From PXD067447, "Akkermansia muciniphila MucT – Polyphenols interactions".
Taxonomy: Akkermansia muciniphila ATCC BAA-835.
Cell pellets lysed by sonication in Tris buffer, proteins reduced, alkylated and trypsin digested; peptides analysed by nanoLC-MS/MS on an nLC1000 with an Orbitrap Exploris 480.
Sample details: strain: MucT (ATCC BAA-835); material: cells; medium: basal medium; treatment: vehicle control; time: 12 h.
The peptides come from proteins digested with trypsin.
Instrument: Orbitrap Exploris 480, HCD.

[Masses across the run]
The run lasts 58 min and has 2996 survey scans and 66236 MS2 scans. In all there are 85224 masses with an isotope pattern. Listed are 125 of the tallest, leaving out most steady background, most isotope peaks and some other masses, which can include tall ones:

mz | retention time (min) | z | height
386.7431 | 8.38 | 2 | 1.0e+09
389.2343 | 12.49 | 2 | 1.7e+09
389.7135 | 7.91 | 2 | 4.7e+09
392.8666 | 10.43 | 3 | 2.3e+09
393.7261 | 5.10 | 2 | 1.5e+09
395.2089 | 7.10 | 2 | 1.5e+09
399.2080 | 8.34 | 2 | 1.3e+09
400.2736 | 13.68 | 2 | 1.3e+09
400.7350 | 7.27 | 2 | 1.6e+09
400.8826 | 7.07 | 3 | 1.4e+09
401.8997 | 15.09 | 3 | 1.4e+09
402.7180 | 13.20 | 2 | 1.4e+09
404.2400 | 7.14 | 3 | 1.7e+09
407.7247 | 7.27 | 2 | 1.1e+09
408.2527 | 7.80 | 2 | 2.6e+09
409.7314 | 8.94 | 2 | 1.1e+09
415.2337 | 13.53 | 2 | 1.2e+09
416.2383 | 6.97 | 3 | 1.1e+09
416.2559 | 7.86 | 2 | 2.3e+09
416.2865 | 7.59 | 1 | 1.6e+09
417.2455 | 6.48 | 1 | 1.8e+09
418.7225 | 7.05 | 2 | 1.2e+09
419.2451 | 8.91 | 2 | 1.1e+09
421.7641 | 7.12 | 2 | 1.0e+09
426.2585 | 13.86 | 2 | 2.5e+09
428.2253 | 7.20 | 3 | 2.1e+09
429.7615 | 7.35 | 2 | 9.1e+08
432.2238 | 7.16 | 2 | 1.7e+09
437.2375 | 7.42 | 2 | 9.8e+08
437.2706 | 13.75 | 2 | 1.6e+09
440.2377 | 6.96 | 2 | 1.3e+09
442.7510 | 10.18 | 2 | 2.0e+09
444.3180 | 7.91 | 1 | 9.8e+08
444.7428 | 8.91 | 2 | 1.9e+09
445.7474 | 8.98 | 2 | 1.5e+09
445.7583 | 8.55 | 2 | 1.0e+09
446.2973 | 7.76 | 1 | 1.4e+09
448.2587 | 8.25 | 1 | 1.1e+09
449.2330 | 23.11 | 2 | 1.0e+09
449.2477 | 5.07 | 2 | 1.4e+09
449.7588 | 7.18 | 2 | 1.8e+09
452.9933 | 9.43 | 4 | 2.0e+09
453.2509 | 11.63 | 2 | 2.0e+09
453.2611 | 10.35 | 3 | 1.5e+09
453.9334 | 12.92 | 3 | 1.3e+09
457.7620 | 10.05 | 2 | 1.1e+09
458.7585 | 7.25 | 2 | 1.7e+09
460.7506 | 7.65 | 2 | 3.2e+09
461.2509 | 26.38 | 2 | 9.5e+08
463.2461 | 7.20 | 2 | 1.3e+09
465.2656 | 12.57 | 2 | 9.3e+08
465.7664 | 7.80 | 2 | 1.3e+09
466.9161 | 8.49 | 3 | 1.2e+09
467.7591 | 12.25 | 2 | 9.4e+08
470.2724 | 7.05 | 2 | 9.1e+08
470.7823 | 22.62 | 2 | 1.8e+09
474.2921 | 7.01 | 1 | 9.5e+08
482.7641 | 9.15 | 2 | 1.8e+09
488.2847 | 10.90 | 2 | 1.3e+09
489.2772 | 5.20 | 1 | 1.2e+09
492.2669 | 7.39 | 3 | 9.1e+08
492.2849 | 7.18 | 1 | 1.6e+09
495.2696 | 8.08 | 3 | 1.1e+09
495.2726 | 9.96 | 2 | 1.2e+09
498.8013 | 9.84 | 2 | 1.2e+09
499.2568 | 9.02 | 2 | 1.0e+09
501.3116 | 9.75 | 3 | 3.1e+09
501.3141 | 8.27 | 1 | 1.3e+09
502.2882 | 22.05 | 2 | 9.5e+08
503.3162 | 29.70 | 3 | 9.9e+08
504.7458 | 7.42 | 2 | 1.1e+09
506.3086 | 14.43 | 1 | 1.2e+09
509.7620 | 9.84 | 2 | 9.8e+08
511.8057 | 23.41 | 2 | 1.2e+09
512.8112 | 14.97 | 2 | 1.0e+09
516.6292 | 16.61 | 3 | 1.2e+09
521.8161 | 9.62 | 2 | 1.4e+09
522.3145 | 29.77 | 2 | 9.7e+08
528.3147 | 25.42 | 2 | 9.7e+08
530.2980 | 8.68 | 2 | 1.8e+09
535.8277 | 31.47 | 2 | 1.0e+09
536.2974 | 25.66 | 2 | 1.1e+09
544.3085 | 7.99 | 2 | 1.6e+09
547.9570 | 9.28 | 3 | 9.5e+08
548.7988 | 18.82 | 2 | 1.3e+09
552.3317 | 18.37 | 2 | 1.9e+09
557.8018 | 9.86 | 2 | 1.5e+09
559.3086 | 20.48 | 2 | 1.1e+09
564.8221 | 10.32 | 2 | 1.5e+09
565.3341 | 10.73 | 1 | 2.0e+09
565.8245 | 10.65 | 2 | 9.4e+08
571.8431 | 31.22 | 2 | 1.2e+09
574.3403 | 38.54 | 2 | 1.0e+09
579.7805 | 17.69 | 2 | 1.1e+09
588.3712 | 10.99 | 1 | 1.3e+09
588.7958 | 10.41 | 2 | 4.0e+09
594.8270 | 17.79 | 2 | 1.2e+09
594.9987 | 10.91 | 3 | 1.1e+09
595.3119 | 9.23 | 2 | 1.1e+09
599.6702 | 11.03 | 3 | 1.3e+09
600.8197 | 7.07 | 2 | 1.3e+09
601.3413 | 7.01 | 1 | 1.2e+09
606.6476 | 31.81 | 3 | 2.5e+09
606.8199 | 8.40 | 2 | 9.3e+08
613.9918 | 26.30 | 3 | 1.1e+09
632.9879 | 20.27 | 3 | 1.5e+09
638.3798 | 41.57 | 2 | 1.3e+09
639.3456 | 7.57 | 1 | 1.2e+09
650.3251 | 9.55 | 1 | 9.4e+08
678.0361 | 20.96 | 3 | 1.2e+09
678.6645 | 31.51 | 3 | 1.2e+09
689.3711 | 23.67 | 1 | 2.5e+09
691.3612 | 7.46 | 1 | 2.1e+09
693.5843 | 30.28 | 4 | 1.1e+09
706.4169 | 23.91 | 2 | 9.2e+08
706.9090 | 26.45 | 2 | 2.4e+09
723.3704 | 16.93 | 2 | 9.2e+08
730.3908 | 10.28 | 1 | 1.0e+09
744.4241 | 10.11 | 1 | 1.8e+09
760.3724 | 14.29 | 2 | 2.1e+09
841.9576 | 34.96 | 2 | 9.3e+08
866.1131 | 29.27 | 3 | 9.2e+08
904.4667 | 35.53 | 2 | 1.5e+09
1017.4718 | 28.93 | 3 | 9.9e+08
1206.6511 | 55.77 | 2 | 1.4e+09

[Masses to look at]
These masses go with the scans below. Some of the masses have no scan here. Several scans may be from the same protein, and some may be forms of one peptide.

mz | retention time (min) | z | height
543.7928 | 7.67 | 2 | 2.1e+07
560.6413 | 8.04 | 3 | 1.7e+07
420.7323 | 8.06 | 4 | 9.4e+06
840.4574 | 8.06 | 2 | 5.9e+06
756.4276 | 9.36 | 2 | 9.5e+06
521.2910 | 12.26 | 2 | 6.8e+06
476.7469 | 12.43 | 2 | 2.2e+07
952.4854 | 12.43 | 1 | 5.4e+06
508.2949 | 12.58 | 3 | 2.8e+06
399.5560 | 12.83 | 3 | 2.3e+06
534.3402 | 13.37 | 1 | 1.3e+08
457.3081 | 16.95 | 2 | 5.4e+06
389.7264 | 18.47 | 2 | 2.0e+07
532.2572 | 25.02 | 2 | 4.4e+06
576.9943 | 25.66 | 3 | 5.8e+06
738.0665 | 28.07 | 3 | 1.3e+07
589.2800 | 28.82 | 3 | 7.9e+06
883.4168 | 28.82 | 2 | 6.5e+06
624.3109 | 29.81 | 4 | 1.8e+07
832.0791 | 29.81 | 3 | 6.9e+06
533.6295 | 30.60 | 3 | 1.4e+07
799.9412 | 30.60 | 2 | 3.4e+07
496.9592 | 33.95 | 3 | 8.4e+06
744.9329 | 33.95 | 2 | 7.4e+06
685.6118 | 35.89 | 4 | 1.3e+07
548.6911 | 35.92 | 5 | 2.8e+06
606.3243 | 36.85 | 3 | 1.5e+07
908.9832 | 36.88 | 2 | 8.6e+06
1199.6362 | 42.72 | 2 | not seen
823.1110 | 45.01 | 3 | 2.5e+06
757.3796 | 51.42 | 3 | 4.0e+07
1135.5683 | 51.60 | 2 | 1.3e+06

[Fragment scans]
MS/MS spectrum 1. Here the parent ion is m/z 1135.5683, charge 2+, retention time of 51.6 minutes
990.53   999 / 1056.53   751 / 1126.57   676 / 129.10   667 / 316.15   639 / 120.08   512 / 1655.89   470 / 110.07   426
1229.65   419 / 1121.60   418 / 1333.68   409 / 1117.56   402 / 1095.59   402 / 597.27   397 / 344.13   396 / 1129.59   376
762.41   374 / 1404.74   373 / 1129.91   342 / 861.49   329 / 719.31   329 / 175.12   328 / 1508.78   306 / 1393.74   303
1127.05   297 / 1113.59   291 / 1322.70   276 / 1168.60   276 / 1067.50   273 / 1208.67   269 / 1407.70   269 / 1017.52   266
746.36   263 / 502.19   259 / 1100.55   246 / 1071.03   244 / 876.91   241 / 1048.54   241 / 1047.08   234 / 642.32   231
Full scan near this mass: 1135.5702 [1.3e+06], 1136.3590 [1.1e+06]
Peak annotations: 120.08 (F immonium), 129.10 (y1-H2O+), 316.15 (y3-NH3+), 344.13 (int PDM), 502.19 (b5+), 597.27 (b6-H2O+), 762.41 (y7+), 861.49 (y8+), 1056.53 (y19++), 1095.59 (y10+), 1126.57 (p-H2O++), 1127.05 (p-NH3++), 1208.67 (y11+), 1322.70 (y12+), 1393.74 (y13+), 1508.78 (y14+)
Top hit: GTPDMLFDANLYAVMGKLEGK - 90%
Source protein: Thioredoxin domain-containing protein (Amuc_1635, B2UM11)

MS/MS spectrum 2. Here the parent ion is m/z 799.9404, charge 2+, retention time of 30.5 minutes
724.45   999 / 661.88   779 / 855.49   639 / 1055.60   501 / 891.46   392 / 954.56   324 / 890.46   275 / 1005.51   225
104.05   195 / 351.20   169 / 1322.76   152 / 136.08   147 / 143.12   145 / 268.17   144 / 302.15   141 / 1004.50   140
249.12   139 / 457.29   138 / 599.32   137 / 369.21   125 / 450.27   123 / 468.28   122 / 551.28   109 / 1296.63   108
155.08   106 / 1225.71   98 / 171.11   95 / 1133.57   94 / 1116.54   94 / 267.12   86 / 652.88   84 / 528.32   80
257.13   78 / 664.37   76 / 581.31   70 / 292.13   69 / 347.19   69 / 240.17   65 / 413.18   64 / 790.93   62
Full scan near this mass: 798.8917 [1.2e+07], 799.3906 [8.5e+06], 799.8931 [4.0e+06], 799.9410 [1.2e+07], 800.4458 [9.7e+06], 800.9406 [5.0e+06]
Peak annotations: 104.05 (M immonium), 155.08 (int PG), 249.12 (a2+), 268.17 (int PGL), 369.21 (int PGLT), 413.18 (b4-H2O+), 457.29 (y4+), 468.28 (int PGLTV), 528.32 (y5+), 599.32 (int PGLTVM), 652.88 (y13-H2O++), 661.88 (y13++), 724.45 (y7+), 790.93 (p-H2O++), 855.49 (y8+), 954.56 (y9+), 1055.60 (y10+), 1225.71 (y12+), 1322.76 (y13+)
Top hit: EFPGLTVMPVAPGKR - 99%
Source protein: Thioredoxin domain-containing protein (Amuc_1635, B2UM11)
Looks chimeric with: GIMYQNPELGFAEK (2+, m/z 798.89): 171.11 (b2+), 302.15 (b3+), 347.19 (y3+), 551.28 (y5+), 664.37 (y6+), 890.46 (y8+), 1004.50 (y9+)

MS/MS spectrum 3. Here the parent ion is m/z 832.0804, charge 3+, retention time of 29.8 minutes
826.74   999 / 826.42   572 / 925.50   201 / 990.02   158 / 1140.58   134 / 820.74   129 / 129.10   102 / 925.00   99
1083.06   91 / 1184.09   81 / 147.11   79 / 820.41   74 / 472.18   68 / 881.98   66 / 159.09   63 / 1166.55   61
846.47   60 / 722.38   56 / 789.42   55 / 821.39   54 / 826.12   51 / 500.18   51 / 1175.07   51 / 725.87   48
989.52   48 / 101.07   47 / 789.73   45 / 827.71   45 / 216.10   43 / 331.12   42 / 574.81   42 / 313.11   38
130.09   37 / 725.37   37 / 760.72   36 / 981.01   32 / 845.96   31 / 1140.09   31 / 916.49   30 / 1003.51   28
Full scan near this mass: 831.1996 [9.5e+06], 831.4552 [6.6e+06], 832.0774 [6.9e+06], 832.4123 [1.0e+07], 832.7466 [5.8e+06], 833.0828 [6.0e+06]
Peak annotations: 101.07 (a1+), 129.10 (y1-H2O+), 130.09 (y1-NH3+), 147.11 (y1+), 159.09 (W immonium), 216.10 (b2+), 313.11 (b3-H2O+), 331.12 (b3+), 500.18 (b4-NH3+), 574.81 (y10++), 725.37 (y13++), 725.87 (y13++ M+1), 789.42 (y14++), 845.96 (y15++), 846.47 (y15++ M+1), 916.49 (y17-NH3++), 925.00 (y17++), 925.50 (y17++ M+1), 981.01 (y18-NH3++), 989.52 (y18++), 1175.07 (y21-NH3++)
Top hit: QSDWESALKTAESGEKRAELMK - 90%
Source protein: Thioredoxin domain-containing protein (Amuc_1635, B2UM11)

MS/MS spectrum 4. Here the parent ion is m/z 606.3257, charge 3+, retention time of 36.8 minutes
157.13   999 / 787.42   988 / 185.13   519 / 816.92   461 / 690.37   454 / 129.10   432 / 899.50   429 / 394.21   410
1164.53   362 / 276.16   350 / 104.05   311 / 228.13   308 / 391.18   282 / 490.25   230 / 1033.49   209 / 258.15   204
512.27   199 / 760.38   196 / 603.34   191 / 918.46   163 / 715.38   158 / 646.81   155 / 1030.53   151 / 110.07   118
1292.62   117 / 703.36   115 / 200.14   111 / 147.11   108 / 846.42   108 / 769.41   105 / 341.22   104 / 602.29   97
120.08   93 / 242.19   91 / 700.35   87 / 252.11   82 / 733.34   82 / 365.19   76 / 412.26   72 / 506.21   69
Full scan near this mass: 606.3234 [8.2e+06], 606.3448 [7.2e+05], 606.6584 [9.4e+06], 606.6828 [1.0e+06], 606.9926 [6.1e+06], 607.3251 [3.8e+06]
Peak annotations: 104.05 (M immonium), 129.10 (y1-H2O+), 147.11 (y1+), 157.13 (a2+), 185.13 (b2+), 200.14 (int LN-CO), 228.13 (int LN), 242.19 (int LK), 258.15 (y2-H2O+), 276.16 (y2+), 341.22 (int LLN), 391.18 (y3+), 394.21 (y7++), 412.26 (b4+), 490.25 (y4+), 506.21 (int KMDM), 512.27 (int PSLVD), 603.34 (y5+), 646.81 (y11++), 690.37 (y6+), 703.36 (y12++), 760.38 (y13++), 769.41 (y7-H2O+), 787.42 (y7+), 816.92 (y14++), 899.50 (b8+), 918.46 (y8+), 1030.53 (b9+), 1033.49 (y9+), 1164.53 (y10+), 1292.62 (y11+)
Top hit: ALLNLKMDMPSLVDEK - 99%
Source protein: Thioredoxin domain-containing protein (Amuc_1635, B2UM11)

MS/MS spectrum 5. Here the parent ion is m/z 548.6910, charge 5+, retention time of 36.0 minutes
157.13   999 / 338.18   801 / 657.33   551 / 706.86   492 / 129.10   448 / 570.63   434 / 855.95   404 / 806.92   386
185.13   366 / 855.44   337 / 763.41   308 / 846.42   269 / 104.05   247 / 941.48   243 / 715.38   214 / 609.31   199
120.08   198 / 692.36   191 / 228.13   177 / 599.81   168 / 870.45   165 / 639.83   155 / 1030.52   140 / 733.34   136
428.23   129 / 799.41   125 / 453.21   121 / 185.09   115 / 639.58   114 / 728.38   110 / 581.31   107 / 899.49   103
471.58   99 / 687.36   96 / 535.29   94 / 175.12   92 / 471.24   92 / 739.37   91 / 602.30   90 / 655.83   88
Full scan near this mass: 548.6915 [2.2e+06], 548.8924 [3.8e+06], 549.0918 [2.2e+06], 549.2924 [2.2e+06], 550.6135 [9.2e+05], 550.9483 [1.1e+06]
Relative to scan 4, this peptide measures about 922.46 Da heavier. Recurring here: scan 4's b2+ and b8+. Moved by the same mass, divided by the ion's charge: scan 4's y7++ to 855.44 (y15++ here).
Peak annotations: 104.05 (M immonium), 120.08 (F immonium), 157.13 (a2+), 175.12 (y1+), 185.09 (int PS), 185.13 (b2+), 228.13 (int LN), 338.18 (y2+), 453.21 (y3+), 471.24 (y8++), 471.58 (y12+++), 535.29 (y9++), 570.63 (y15+++), 581.31 (y4+), 599.81 (y10++), 657.33 (y11++), 706.86 (y12++), 728.38 (y5+), 763.41 (y13++), 799.41 (y6+), 806.92 (y14++), 855.44 (y15++), 855.95 (y15++ M+1), 870.45 (y7+), 899.49 (b8+), 941.48 (y8+)
Top hit: ALLNLKMDMPSLVDEKAAAFKDYR - 99%
Source protein: Thioredoxin domain-containing protein (Amuc_1635, B2UM11)

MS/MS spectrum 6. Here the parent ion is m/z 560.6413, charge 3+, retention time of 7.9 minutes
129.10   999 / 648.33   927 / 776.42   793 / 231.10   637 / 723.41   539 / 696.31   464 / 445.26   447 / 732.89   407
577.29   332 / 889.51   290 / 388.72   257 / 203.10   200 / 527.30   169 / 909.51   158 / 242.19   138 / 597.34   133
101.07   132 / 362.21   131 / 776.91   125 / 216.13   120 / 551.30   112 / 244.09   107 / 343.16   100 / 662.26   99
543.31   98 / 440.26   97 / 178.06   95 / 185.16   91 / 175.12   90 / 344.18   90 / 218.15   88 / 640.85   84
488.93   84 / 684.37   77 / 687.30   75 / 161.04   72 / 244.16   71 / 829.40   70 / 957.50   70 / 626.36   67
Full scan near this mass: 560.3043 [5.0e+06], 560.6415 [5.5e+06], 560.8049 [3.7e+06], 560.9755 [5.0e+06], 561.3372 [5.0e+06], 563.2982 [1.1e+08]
Peak annotations: 175.12 (y1+), 216.13 (b2+), 343.16 (int SSPA), 362.21 (y7++), 440.26 (y4+), 488.93 (y15+++), 527.30 (y5+), 597.34 (y12++), 626.36 (y6+), 640.85 (y13++), 684.37 (y14++), 723.41 (y7+), 732.89 (y15++), 829.40 (b9+), 957.50 (b10+)
Top hit: KSPSSPASSKPVSPPAR - 99%
Source protein: Thioredoxin domain-containing protein (Amuc_1635, B2UM11)

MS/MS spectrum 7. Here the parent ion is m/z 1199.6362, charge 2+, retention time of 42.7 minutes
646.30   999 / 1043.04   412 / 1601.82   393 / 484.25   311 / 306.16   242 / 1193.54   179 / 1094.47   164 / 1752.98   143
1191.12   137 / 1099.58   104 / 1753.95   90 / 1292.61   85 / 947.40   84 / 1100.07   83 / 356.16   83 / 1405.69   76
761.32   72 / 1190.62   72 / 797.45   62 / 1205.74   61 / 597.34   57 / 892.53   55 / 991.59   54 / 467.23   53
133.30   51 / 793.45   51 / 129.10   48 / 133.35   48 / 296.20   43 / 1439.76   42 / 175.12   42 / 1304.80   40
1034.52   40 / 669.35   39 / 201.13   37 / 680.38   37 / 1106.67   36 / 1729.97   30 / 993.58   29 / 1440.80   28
Peak annotations: 175.12 (y1+), 201.13 (b2+), 296.20 (b3-H2O+), 306.16 (y2+), 356.16 (int PSGN), 484.25 (int PSGNK), 646.30 (y5+), 669.35 (b7+), 761.32 (y6+), 797.45 (b8+), 947.40 (y7+), 993.58 (b10+), 1034.52 (y18-NH3++), 1043.04 (y18++), 1094.47 (y8+), 1099.58 (y19++), 1106.67 (b11+), 1190.62 (p-H2O++), 1191.12 (p-NH3++), 1193.54 (y9+), 1205.74 (b12+), 1292.61 (y10+), 1304.80 (b13+), 1405.69 (y11+), 1601.82 (y13+), 1752.98 (b16+)
Top hit: VTLPSGNKPVLVVFWDPQDMR - 99%
Source protein: Thioredoxin domain-containing protein (Amuc_1635, B2UM11)

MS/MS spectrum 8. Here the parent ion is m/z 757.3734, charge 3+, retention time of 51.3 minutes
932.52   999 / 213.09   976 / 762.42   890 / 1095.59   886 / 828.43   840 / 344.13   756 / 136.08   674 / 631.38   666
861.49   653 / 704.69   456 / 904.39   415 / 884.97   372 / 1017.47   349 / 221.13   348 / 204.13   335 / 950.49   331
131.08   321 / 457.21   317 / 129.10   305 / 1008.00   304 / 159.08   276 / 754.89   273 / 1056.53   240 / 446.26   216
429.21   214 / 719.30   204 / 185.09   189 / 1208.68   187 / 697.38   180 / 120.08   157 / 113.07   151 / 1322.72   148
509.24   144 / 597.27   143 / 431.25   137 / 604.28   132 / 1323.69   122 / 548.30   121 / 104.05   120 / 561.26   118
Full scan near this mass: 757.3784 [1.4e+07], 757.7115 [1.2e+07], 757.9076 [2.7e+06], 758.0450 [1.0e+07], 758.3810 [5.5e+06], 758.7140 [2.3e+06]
Same neutral mass as scan 1, at another charge and at about the same time. The peaks in common include scan 1's y7+, y8+, y10+, y11+, y12+ and y19++.
Peak annotations: 104.05 (M immonium), 120.08 (F immonium), 129.10 (y1-H2O+), 131.08 (a2+), 136.08 (Y immonium), 159.08 (b2+), 185.09 (int PD-CO), 204.13 (y2+), 213.09 (int PD), 344.13 (int PDM), 431.25 (y8++), 446.26 (y4+), 457.21 (int PDML), 548.30 (y10++), 597.27 (b6-H2O+), 604.28 (int PDMLF), 631.38 (y6+), 697.38 (y13++), 704.69 (y19+++), 719.30 (int PDMLFD), 754.89 (y14++), 762.42 (y7+), 828.43 (y15++), 861.49 (y8+), 884.97 (y16++), 932.52 (y9+), 950.49 (y17++), 1008.00 (y18++), 1056.53 (y19++), 1095.59 (y10+), 1208.68 (y11+), 1322.72 (y12+)
Top hit: GTPDMLFDANLYAVMGKLEGK - 90%
Source protein: Thioredoxin domain-containing protein (Amuc_1635, B2UM11)

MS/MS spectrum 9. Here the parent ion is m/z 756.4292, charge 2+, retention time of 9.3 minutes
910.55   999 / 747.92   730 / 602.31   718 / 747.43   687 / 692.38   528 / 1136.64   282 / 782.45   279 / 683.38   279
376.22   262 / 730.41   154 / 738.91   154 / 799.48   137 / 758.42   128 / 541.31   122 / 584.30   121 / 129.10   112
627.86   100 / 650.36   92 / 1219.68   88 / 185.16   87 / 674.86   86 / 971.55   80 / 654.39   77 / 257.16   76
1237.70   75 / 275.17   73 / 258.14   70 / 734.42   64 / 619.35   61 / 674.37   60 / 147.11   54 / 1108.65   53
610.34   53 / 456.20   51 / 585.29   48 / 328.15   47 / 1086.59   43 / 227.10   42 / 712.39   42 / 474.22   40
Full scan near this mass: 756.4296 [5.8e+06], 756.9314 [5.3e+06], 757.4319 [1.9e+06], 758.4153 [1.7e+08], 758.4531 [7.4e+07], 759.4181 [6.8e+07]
Peak annotations: 129.10 (y1-H2O+), 147.11 (y1+), 185.16 (a2+), 227.10 (int PE), 257.16 (y2-H2O+), 258.14 (y2-NH3+), 275.17 (y2+), 328.15 (int PET), 376.22 (y3+), 541.31 (b5+), 584.30 (y5-H2O+), 585.29 (y5-NH3+), 602.31 (y5+), 610.34 (b11-H2O++), 619.35 (b11++), 650.36 (y11++), 654.39 (b6+), 674.37 (b12-H2O++), 674.86 (b12-NH3++), 683.38 (b12++), 730.41 (y6+), 747.43 (p-H2O++), 747.92 (p-NH3++), 782.45 (b7+), 910.55 (b8+), 971.55 (y8+), 1086.59 (y9+), 1108.65 (a10+), 1136.64 (b10+), 1219.68 (b11-H2O+), 1237.70 (b11+)
Top hit: LVGRDLQKPETQK - 99%
Source protein: Thioredoxin domain-containing protein (Amuc_1635, B2UM11)

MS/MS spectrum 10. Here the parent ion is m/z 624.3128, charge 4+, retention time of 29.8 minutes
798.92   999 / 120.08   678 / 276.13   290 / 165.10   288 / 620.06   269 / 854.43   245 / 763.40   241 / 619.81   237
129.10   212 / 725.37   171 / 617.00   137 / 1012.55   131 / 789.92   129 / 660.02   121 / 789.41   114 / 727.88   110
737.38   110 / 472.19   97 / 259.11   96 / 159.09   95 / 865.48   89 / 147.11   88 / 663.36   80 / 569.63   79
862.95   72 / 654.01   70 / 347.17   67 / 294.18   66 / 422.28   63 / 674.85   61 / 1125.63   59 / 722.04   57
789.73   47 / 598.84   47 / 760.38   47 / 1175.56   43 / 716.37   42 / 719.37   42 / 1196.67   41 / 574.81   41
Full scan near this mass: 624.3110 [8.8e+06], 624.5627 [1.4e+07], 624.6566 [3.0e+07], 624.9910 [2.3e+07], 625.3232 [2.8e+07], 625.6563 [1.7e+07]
Same neutral mass as scan 3, in a different charge state and at about the same time. Recurring here: scan 3's y1+, y10++, y13++ and y14++.
Peak annotations: 129.10 (y1-H2O+), 147.11 (y1+), 159.09 (W immonium), 574.81 (y10++), 617.00 (y17+++), 619.81 (p-H2O++++), 620.06 (p-NH3++++), 660.02 (y18+++), 674.85 (y12++), 716.37 (y13-H2O++), 722.04 (y19+++), 725.37 (y13++), 760.38 (y20+++), 789.41 (y14++), 789.92 (y14++ M+1)
Top hit: QSDWESALKTAESGEKRAELMK - 90%
Source protein: Thioredoxin domain-containing protein (Amuc_1635, B2UM11)
Looks chimeric with: FQAAEEALFKAEDKFK (3+, m/z 624.66): 276.13 (b2+), 294.18 (y2+), 347.17 (b3+), 422.28 (y3+), 737.38 (y6+), 865.48 (y7+), 1012.55 (y8+), 1125.63 (y9+), 1196.67 (y10+)

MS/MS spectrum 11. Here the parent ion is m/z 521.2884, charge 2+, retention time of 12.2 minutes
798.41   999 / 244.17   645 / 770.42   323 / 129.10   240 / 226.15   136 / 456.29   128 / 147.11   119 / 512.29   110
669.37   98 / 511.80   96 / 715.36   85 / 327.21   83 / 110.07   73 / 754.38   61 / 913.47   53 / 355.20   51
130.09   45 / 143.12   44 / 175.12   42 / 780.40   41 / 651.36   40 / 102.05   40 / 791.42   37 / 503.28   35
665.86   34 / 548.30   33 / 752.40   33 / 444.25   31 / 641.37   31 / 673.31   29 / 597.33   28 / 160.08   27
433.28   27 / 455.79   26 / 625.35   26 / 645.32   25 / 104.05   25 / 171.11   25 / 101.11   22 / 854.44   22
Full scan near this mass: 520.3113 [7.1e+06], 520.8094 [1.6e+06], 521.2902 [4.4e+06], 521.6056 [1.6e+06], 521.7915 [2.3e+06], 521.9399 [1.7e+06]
Peak annotations: none
Top hit: no reliable match

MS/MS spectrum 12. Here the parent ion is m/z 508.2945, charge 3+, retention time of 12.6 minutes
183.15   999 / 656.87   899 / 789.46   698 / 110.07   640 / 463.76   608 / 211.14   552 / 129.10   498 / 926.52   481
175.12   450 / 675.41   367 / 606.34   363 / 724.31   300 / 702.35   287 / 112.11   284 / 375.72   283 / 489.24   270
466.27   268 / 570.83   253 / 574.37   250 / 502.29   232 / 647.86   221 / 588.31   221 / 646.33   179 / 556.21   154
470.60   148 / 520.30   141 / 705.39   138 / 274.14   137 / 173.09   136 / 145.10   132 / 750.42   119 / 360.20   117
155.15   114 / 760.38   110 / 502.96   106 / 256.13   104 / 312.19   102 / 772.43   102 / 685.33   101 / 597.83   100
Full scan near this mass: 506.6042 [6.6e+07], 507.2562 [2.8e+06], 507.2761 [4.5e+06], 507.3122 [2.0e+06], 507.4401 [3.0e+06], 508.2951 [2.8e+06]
Peak annotations: none
Top hit: unassigned
Some peaks fit a peptide that may have been co-isolated: MEHASPAVNVENAR (3+, m/z 508.91): 175.12 (y1+), 360.20 (y3+), 489.24 (y4+), 588.31 (y5+), 702.35 (y6+), 724.31 (b7+)

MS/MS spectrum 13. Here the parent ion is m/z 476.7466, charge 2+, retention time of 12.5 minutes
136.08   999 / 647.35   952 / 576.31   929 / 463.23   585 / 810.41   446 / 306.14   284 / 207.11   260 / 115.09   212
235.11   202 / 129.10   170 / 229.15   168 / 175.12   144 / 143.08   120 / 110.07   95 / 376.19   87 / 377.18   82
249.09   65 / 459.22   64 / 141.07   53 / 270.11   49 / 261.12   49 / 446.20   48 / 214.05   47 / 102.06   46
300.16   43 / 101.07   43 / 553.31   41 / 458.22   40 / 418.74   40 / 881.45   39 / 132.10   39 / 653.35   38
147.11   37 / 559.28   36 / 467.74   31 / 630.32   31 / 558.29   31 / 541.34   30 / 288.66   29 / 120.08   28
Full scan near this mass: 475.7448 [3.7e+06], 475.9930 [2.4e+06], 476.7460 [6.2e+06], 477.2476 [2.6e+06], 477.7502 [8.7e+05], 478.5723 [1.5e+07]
Peak annotations: 115.09 (a2+), 136.08 (Y immonium), 143.08 (b2+), 175.12 (y1+), 207.11 (int AY-CO), 235.11 (int AY), 288.66 (y5++), 306.14 (b3+), 376.19 (y3+), 377.18 (b4+), 446.20 (y4-NH3+), 463.23 (y4+), 467.74 (p-H2O++), 558.29 (y5-H2O+), 559.28 (b6-H2O+), 576.31 (y5+), 630.32 (y6-NH3+), 647.35 (y6+), 810.41 (y7+), 881.45 (y8+)
Top hit: AAYALSNSR - 99%
Source protein: Thioredoxin domain-containing protein (Amuc_1635, B2UM11)

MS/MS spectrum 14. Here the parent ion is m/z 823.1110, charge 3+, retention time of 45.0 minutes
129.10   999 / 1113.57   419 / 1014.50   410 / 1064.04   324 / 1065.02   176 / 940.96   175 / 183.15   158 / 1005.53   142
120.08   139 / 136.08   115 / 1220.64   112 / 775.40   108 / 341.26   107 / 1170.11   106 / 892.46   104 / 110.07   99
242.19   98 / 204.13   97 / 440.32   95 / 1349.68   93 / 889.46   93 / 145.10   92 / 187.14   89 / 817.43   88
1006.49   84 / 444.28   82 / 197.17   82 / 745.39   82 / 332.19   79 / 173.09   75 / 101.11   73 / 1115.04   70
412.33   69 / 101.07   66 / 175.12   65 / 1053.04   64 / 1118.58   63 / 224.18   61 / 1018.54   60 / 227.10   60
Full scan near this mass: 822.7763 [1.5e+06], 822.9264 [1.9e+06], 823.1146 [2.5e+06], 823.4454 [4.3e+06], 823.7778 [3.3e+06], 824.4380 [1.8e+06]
Peak annotations: 101.07 (Q immonium), 101.11 (a1+), 120.08 (F immonium), 129.10 (y1-H2O+), 204.13 (y2+), 224.18 (b2-H2O+), 242.19 (b2+), 332.19 (y4+), 341.26 (b3+), 412.33 (a4+), 440.32 (b4+), 745.39 (y7+), 775.40 (y14++), 817.43 (p-NH3+++), 889.46 (y16++), 892.46 (y8+), 940.96 (y17++), 1014.50 (y18++), 1064.04 (y19++), 1113.57 (y20++), 1170.11 (y21++), 1220.64 (y11+), 1349.68 (y12+)
Top hit: KIVVFCLDSLENTLFREQGAGK - 90%
Source protein: Thioredoxin domain-containing protein (Amuc_1635, B2UM11)

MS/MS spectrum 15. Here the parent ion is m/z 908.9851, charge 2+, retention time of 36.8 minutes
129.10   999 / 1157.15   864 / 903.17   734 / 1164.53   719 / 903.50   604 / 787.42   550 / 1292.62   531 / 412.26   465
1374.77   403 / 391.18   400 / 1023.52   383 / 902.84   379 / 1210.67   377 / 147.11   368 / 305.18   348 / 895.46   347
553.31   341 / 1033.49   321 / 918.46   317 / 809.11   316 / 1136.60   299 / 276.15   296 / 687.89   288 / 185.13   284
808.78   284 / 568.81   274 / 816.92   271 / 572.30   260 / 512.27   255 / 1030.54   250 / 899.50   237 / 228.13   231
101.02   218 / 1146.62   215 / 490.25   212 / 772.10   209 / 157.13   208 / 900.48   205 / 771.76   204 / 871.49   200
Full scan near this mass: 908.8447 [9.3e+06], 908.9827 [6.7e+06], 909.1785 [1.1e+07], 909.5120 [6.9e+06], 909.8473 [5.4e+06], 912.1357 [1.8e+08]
The same neutral mass as scan 4, in a different charge state and at about the same time. The peaks in common include that scan's y3+, y4+, y7+, y8+, y9+, y10+, y11+ and y14++.
Peak annotations: 129.10 (y1-H2O+), 147.11 (y1+), 157.13 (a2+), 185.13 (b2+), 276.15 (y2+), 391.18 (y3+), 412.26 (b4+), 490.25 (y4+), 787.42 (y7+), 816.92 (y14++), 899.50 (b8+), 918.46 (y8+), 1030.54 (b9+), 1033.49 (y9+), 1164.53 (y10+), 1292.62 (y11+)
Top hit: ALLNLKMDMPSLVDEK - 99%
Source protein: Thioredoxin domain-containing protein (Amuc_1635, B2UM11)
Looks chimeric with: RIPADQVDQLLTPIFDREAIKSAK (3+, m/z 908.84): 305.18 (y3+), 553.31 (b5+), 895.46 (b8+), 1023.52 (b9+), 1136.60 (b10+), 1374.77 (y12+)

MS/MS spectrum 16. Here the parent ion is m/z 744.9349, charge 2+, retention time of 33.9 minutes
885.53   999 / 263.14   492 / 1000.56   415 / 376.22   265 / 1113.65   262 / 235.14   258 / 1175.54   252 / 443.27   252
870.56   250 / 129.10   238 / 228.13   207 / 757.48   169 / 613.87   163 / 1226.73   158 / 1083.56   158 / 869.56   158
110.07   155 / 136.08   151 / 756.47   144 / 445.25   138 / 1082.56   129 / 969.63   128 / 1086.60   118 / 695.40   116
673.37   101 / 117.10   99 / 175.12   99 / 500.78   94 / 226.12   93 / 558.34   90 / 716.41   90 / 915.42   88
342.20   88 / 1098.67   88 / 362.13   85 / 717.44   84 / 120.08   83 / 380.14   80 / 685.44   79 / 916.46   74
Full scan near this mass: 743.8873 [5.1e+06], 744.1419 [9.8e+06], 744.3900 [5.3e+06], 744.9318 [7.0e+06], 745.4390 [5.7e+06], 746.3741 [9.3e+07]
Peak annotations: 136.08 (Y immonium), 175.12 (y1+), 226.12 (int PAG), 235.14 (a2+), 263.14 (b2+), 342.20 (int LLD), 376.22 (b3+), 443.27 (y8++), 500.78 (y9++), 613.87 (y11++), 695.40 (y12++), 717.44 (y6+), 885.53 (y8+), 1000.56 (y9+), 1113.65 (y10+), 1226.73 (y11+)
Top hit: VYLLDPAGKILMR - 99%
Source protein: Thioredoxin domain-containing protein (Amuc_1635, B2UM11)
Looks chimeric with: VQVADLLRPNGNLHSFEPSPQDIAAAGR (4+, m/z 743.89): 228.13 (b2+), 445.25 (y5+), 558.34 (y6+), 673.37 (y7+), 1082.56 (y11+)

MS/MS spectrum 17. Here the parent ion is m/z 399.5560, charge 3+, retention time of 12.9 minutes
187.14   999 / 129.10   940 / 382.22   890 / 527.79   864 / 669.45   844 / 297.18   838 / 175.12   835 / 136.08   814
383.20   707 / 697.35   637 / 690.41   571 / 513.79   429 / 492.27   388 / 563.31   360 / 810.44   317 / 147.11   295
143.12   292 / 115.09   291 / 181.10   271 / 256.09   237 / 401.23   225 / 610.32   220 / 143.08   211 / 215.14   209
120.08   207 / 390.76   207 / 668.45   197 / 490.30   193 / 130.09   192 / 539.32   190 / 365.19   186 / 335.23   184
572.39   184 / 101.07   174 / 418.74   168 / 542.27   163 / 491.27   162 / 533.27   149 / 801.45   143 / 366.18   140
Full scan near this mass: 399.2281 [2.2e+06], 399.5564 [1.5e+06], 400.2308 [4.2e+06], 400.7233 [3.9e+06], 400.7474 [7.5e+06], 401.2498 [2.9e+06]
Peak annotations: 115.09 (a2+), 120.08 (F immonium), 136.08 (Y immonium), 143.08 (b2+), 175.12 (y1+), 297.18 (y4++), 418.74 (y6++), 492.27 (y7++), 527.79 (y8++), 563.31 (y9++)
Top hit: AAAFKDYRVR - 99%
Source protein: Thioredoxin domain-containing protein (Amuc_1635, B2UM11)

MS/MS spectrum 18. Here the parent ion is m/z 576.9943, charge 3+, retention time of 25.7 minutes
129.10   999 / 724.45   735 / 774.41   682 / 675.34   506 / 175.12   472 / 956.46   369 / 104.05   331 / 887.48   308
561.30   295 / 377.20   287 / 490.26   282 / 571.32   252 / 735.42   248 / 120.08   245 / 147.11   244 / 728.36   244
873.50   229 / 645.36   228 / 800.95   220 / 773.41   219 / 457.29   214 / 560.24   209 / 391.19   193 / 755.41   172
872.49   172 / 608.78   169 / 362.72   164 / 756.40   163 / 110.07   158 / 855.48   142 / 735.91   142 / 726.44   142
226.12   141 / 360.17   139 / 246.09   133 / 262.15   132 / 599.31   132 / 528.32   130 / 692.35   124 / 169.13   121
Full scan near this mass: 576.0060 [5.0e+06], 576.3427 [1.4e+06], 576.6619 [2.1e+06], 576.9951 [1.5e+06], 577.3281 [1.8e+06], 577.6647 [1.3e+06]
Peak annotations: 104.05 (M immonium), 120.08 (F immonium), 175.12 (y1+), 226.12 (int APG), 362.72 (y7++), 457.29 (y4+), 528.32 (y5+), 724.45 (y7+), 735.42 (y14++), 755.41 (b7-H2O+), 756.40 (b7-NH3+), 773.41 (b7+), 855.48 (y8+), 872.49 (b8+), 873.50 (b8+ M+1)
Top hit: KEFPGLTVMPVAPGKR isolated at M+2 - 90%
Source protein: Thioredoxin domain-containing protein (Amuc_1635, B2UM11)

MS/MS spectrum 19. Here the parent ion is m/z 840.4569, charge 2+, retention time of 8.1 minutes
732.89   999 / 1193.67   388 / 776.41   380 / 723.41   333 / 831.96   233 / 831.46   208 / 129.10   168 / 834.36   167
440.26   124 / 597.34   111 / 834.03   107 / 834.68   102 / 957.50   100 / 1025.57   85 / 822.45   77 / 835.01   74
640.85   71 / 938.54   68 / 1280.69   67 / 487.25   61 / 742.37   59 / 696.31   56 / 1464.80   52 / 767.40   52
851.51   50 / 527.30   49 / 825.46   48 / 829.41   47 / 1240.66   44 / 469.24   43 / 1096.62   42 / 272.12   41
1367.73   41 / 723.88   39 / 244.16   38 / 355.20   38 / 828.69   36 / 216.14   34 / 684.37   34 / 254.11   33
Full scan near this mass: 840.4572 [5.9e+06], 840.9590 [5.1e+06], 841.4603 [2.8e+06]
Same neutral mass as scan 6, at another charge and at about the same time. The peaks in common include that scan's b10+, y4+, y5+, y7+, y12++, y13++, y14++ and y15++.
Peak annotations: 216.14 (b2+), 254.11 (int SPS-H2O), 272.12 (int SPS), 440.26 (y4+), 469.24 (b5-H2O+), 487.25 (b5+), 527.30 (y5+), 597.34 (y12++), 640.85 (y13++), 684.37 (y14++), 723.41 (y7+), 732.89 (y15++), 742.37 (b8+), 767.40 (y16-H2O++), 776.41 (y16++), 829.41 (b9+), 851.51 (y8+), 938.54 (y9+), 957.50 (b10+), 1025.57 (y10+), 1096.62 (y11+), 1193.67 (y12+), 1240.66 (b13+), 1280.69 (y13+), 1367.73 (y14+), 1464.80 (y15+)
Top hit: KSPSSPASSKPVSPPAR - 99%
Source protein: Thioredoxin domain-containing protein (Amuc_1635, B2UM11)

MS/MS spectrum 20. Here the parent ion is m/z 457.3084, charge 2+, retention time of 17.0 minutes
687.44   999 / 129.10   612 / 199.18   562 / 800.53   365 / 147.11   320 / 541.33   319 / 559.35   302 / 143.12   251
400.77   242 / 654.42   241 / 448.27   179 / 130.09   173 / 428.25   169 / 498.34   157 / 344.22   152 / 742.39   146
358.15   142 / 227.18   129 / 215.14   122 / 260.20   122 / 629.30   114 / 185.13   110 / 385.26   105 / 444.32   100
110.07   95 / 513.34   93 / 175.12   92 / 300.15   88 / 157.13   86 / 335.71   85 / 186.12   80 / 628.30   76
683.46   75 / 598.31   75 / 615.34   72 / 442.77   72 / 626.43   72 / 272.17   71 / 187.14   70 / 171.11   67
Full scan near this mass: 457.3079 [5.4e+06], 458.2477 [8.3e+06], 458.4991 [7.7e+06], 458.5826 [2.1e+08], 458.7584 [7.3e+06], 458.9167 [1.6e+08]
Peak annotations: 129.10 (y1-H2O+), 130.09 (y1-NH3+), 147.11 (y1+), 157.13 (int AI-CO), 185.13 (int AI), 199.18 (a2+), 227.18 (b2+), 260.20 (y2+), 300.15 (int DAI), 335.71 (y6-NH3++), 344.22 (y6++), 400.77 (y7++), 428.25 (int LKDA), 444.32 (y4+), 513.34 (a5+), 541.33 (b5+), 559.35 (y5+), 654.42 (b6+), 687.44 (y6+), 800.53 (y7+)
Top hit: LLKDAIIK - 99%
Source protein: Thioredoxin domain-containing protein (Amuc_1635, B2UM11)

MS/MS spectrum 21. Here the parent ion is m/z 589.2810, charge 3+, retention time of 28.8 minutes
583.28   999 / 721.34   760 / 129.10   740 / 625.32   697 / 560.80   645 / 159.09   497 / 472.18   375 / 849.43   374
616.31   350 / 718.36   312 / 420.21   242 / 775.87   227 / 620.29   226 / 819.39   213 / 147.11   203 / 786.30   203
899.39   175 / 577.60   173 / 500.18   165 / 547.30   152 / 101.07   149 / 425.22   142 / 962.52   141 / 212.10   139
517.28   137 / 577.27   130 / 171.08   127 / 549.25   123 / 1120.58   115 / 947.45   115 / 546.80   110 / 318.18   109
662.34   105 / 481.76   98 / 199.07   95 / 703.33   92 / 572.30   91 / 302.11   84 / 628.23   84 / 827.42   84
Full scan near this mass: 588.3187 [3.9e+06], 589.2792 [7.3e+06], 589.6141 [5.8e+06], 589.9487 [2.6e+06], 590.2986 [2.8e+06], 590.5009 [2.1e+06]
Against scan 3, this peptide measures about 728.40 Da lighter. The peaks in common include scan 3's y1+. Shifted by that mass, divided by the ion's charge: scan 3's y14++ to 425.22 (y8++ here), y15++ to 481.76 (y9++ here), y17++ to 560.80 (y11++ here), y18++ to 625.32 (y12++ here).
Peak annotations: 101.07 (a1+), 129.10 (y1-H2O+), 147.11 (y1+), 159.09 (W immonium), 199.07 (b2-NH3+), 302.11 (int DW), 420.21 (y4+), 425.22 (y8++), 481.76 (y9++), 500.18 (b4-NH3+), 517.28 (y10++), 549.25 (y5+), 560.80 (y11++), 583.28 (p-H2O+++), 616.31 (y12-H2O++), 620.29 (y6+), 625.32 (y12++), 628.23 (b5-H2O+), 703.33 (y7-H2O+), 718.36 (y13++), 721.34 (y7+), 775.87 (y14++), 786.30 (b7-H2O+), 819.39 (y15++), 849.43 (y8+), 899.39 (b8-H2O+), 962.52 (y9+), 1120.58 (y11+)
Top hit: QSDWESALKTAESGEK - 99%
Source protein: Thioredoxin domain-containing protein (Amuc_1635, B2UM11)

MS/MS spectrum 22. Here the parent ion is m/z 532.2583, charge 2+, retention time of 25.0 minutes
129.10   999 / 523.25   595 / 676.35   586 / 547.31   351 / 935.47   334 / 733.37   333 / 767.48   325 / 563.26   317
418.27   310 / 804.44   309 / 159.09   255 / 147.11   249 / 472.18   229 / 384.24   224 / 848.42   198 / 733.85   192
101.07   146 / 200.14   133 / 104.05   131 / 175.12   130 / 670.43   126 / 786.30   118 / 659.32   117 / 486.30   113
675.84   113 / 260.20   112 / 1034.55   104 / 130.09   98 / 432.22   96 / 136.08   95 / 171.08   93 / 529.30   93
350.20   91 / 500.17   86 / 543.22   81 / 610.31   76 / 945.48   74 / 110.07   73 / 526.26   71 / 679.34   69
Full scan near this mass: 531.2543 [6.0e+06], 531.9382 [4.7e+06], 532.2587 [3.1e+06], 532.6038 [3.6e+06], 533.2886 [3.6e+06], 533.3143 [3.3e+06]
Relative to scan 21, the neutral mass is about 702.32 Da lighter. The peaks in common include scan 21's y1+. Moved by the same mass: scan 21's y9+ to 260.20 (y2+ here), y11+ to 418.27 (y4+ here).
Peak annotations: 101.07 (a1+), 129.10 (y1-H2O+), 130.09 (y1-NH3+), 147.11 (y1+), 159.09 (W immonium), 260.20 (y2+), 418.27 (y4+), 500.17 (b4-NH3+), 523.25 (p-H2O++), 529.30 (y5-H2O+), 547.31 (y5+), 848.42 (y7+)
Top hit: QSDWESALK - 99%
Source protein: Thioredoxin domain-containing protein (Amuc_1635, B2UM11)

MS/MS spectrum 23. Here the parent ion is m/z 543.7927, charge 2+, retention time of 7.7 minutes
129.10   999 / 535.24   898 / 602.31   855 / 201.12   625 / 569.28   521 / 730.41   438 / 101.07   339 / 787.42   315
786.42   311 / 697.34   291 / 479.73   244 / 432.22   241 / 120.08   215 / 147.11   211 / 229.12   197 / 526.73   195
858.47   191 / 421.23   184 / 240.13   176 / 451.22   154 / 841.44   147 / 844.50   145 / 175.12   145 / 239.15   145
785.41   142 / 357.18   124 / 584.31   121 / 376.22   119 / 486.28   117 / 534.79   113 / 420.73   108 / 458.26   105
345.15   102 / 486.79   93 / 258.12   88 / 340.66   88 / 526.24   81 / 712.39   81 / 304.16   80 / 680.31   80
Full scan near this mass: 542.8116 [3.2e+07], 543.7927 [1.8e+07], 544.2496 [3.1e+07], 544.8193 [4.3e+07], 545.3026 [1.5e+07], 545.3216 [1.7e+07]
Compared with scan 9, the neutral mass is about 425.27 Da lighter. The peaks in common include that scan's y1+, y3+, y5+ and y6+. Shifted by that mass: that scan's b6+ to 229.12 (b2+ here), b7+ to 357.18 (b3+ here).
Peak annotations: 101.07 (Q immonium), 129.10 (y1-H2O+), 147.11 (y1+), 201.12 (a2+), 229.12 (b2+), 357.18 (b3+), 376.22 (y3+), 420.73 (y7-H2O++), 421.23 (y7-NH3++), 486.28 (y8++), 534.79 (p-H2O++), 584.31 (y5-H2O+), 602.31 (y5+), 730.41 (y6+), 841.44 (y7-NH3+), 858.47 (y7+)
Top hit: DLQKPETQK - 99%
Source protein: Thioredoxin domain-containing protein (Amuc_1635, B2UM11)

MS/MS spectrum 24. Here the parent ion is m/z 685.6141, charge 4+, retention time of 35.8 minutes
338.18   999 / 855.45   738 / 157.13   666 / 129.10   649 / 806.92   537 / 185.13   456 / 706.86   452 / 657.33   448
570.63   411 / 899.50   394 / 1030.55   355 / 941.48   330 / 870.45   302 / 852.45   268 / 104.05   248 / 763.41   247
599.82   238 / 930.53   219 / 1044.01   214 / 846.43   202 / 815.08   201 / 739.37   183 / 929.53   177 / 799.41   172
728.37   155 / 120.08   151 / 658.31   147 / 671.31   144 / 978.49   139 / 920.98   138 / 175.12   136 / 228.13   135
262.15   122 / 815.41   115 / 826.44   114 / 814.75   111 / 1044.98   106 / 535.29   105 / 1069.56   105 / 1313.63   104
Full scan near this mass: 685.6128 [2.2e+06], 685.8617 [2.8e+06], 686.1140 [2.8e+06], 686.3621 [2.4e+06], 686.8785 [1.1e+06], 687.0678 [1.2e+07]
The same neutral mass as scan 5, at another charge and at about the same time. The peaks in common include scan 5's y9++, y10++, y11++, y12++, y13++, y14++, y15++ and y15+++.
Peak annotations: 104.05 (M immonium), 120.08 (F immonium), 157.13 (a2+), 175.12 (y1+), 185.13 (b2+), 228.13 (int LN), 338.18 (y2+), 535.29 (y9++), 570.63 (y15+++), 599.82 (y10++), 657.33 (y11++), 706.86 (y12++), 728.37 (y5+), 763.41 (y13++), 799.41 (y6+), 806.92 (y14++), 814.75 (y21+++), 815.08 (y21+++ M+1), 846.43 (y15-H2O++), 852.45 (y22+++), 855.45 (y15++), 870.45 (y7+), 899.50 (b8+), 920.98 (y16++), 941.48 (y8+), 978.49 (y17++), 1030.55 (b9+), 1044.01 (y18++), 1069.56 (y9+), 1313.63 (y11+)
Top hit: ALLNLKMDMPSLVDEKAAAFKDYR - 99%
Source protein: Thioredoxin domain-containing protein (Amuc_1635, B2UM11)

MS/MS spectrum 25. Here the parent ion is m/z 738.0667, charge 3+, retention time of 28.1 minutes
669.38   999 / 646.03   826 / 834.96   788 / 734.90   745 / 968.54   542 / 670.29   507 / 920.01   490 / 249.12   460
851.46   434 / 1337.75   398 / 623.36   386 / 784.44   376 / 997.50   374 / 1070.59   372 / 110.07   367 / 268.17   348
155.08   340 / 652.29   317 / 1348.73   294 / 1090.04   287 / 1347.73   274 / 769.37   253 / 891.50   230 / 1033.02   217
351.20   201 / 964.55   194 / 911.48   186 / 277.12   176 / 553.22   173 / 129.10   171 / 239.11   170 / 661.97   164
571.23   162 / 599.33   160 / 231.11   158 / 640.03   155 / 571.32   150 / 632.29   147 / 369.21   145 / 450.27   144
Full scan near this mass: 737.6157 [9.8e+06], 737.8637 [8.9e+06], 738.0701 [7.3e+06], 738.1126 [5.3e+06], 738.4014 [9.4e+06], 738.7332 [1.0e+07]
Compared with scan 2, the neutral mass is about 613.31 Da heavier. Moved by the same mass, divided by the ion's charge: scan 2's y4+ to 1070.59 (y9+ here), y7+ to 1337.75 (y12+ here), y13++ to 968.54 (y18++ here).
Peak annotations: 129.10 (y1-H2O+), 155.08 (int PG), 249.12 (a2+), 268.17 (int PGL), 277.12 (b2+), 369.21 (int PGLT), 571.32 (y10++), 599.33 (int PGLTVM), 646.03 (y18+++), 669.38 (y12++), 734.90 (y13++), 784.44 (y14++), 834.96 (y15++), 891.50 (y16++), 920.01 (y17++), 968.54 (y18++), 1070.59 (y9+), 1337.75 (y12+)
Top hit: EFPGLTVMPVAPGKRENIEK - 90%
Source protein: Thioredoxin domain-containing protein (Amuc_1635, B2UM11)

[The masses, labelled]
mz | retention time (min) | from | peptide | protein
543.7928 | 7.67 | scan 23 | DLQKPETQK | Thioredoxin domain-containing protein (B2UM11)
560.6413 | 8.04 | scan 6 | KSPSSPASSKPVSPPAR | Thioredoxin domain-containing protein (B2UM11)
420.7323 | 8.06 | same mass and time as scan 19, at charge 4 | KSPSSPASSKPVSPPAR | Thioredoxin domain-containing protein (B2UM11)
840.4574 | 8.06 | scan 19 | KSPSSPASSKPVSPPAR | Thioredoxin domain-containing protein (B2UM11)
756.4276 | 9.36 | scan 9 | LVGRDLQKPETQK | Thioredoxin domain-containing protein (B2UM11)
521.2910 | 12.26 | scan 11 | unknown | -
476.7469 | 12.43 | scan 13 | AAYALSNSR | Thioredoxin domain-containing protein (B2UM11)
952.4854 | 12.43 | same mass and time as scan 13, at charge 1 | AAYALSNSR | Thioredoxin domain-containing protein (B2UM11)
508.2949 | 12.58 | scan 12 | unknown | -
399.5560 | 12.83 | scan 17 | AAAFKDYRVR | Thioredoxin domain-containing protein (B2UM11)
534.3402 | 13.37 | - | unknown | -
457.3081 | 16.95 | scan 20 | LLKDAIIK | Thioredoxin domain-containing protein (B2UM11)
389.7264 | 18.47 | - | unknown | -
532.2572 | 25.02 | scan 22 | QSDWESALK | Thioredoxin domain-containing protein (B2UM11)
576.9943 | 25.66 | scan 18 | KEFPGLTVMPVAPGKR isolated at M+2 | Thioredoxin domain-containing protein (B2UM11)
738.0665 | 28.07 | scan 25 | EFPGLTVMPVAPGKRENIEK | Thioredoxin domain-containing protein (B2UM11)
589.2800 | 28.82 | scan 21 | QSDWESALKTAESGEK | Thioredoxin domain-containing protein (B2UM11)
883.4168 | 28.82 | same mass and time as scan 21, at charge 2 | QSDWESALKTAESGEK | Thioredoxin domain-containing protein (B2UM11)
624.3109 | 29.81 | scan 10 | QSDWESALKTAESGEKRAELMK | Thioredoxin domain-containing protein (B2UM11)
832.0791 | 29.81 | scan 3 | QSDWESALKTAESGEKRAELMK | Thioredoxin domain-containing protein (B2UM11)
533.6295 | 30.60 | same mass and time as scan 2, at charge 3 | EFPGLTVMPVAPGKR | Thioredoxin domain-containing protein (B2UM11)
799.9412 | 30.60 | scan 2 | EFPGLTVMPVAPGKR | Thioredoxin domain-containing protein (B2UM11)
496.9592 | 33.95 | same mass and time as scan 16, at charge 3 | VYLLDPAGKILMR | Thioredoxin domain-containing protein (B2UM11)
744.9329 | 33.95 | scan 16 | VYLLDPAGKILMR | Thioredoxin domain-containing protein (B2UM11)
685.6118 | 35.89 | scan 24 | ALLNLKMDMPSLVDEKAAAFKDYR | Thioredoxin domain-containing protein (B2UM11)
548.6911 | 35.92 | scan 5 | ALLNLKMDMPSLVDEKAAAFKDYR | Thioredoxin domain-containing protein (B2UM11)
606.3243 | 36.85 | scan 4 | ALLNLKMDMPSLVDEK | Thioredoxin domain-containing protein (B2UM11)
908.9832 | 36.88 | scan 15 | ALLNLKMDMPSLVDEK | Thioredoxin domain-containing protein (B2UM11)
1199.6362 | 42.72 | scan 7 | VTLPSGNKPVLVVFWDPQDMR | Thioredoxin domain-containing protein (B2UM11)
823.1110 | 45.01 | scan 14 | KIVVFCLDSLENTLFREQGAGK | Thioredoxin domain-containing protein (B2UM11)
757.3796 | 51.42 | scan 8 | GTPDMLFDANLYAVMGKLEGK | Thioredoxin domain-containing protein (B2UM11)
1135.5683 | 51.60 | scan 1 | GTPDMLFDANLYAVMGKLEGK | Thioredoxin domain-containing protein (B2UM11)

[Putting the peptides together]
- Scans 1, 2, 3, 4, 5, 6, 7, 8, 9, 10, 13, 14, 15, 16, 17, 18, 19, 20, 21, 22, 23, 24 and 25: 18 peptides of Thioredoxin domain-containing protein (Amuc_1635, B2UM11). These scans cover residues 36-57, 72-84, 113-143, 195-202, 247-267, 280-326, 331-364 and 373-389 of its 432 residues.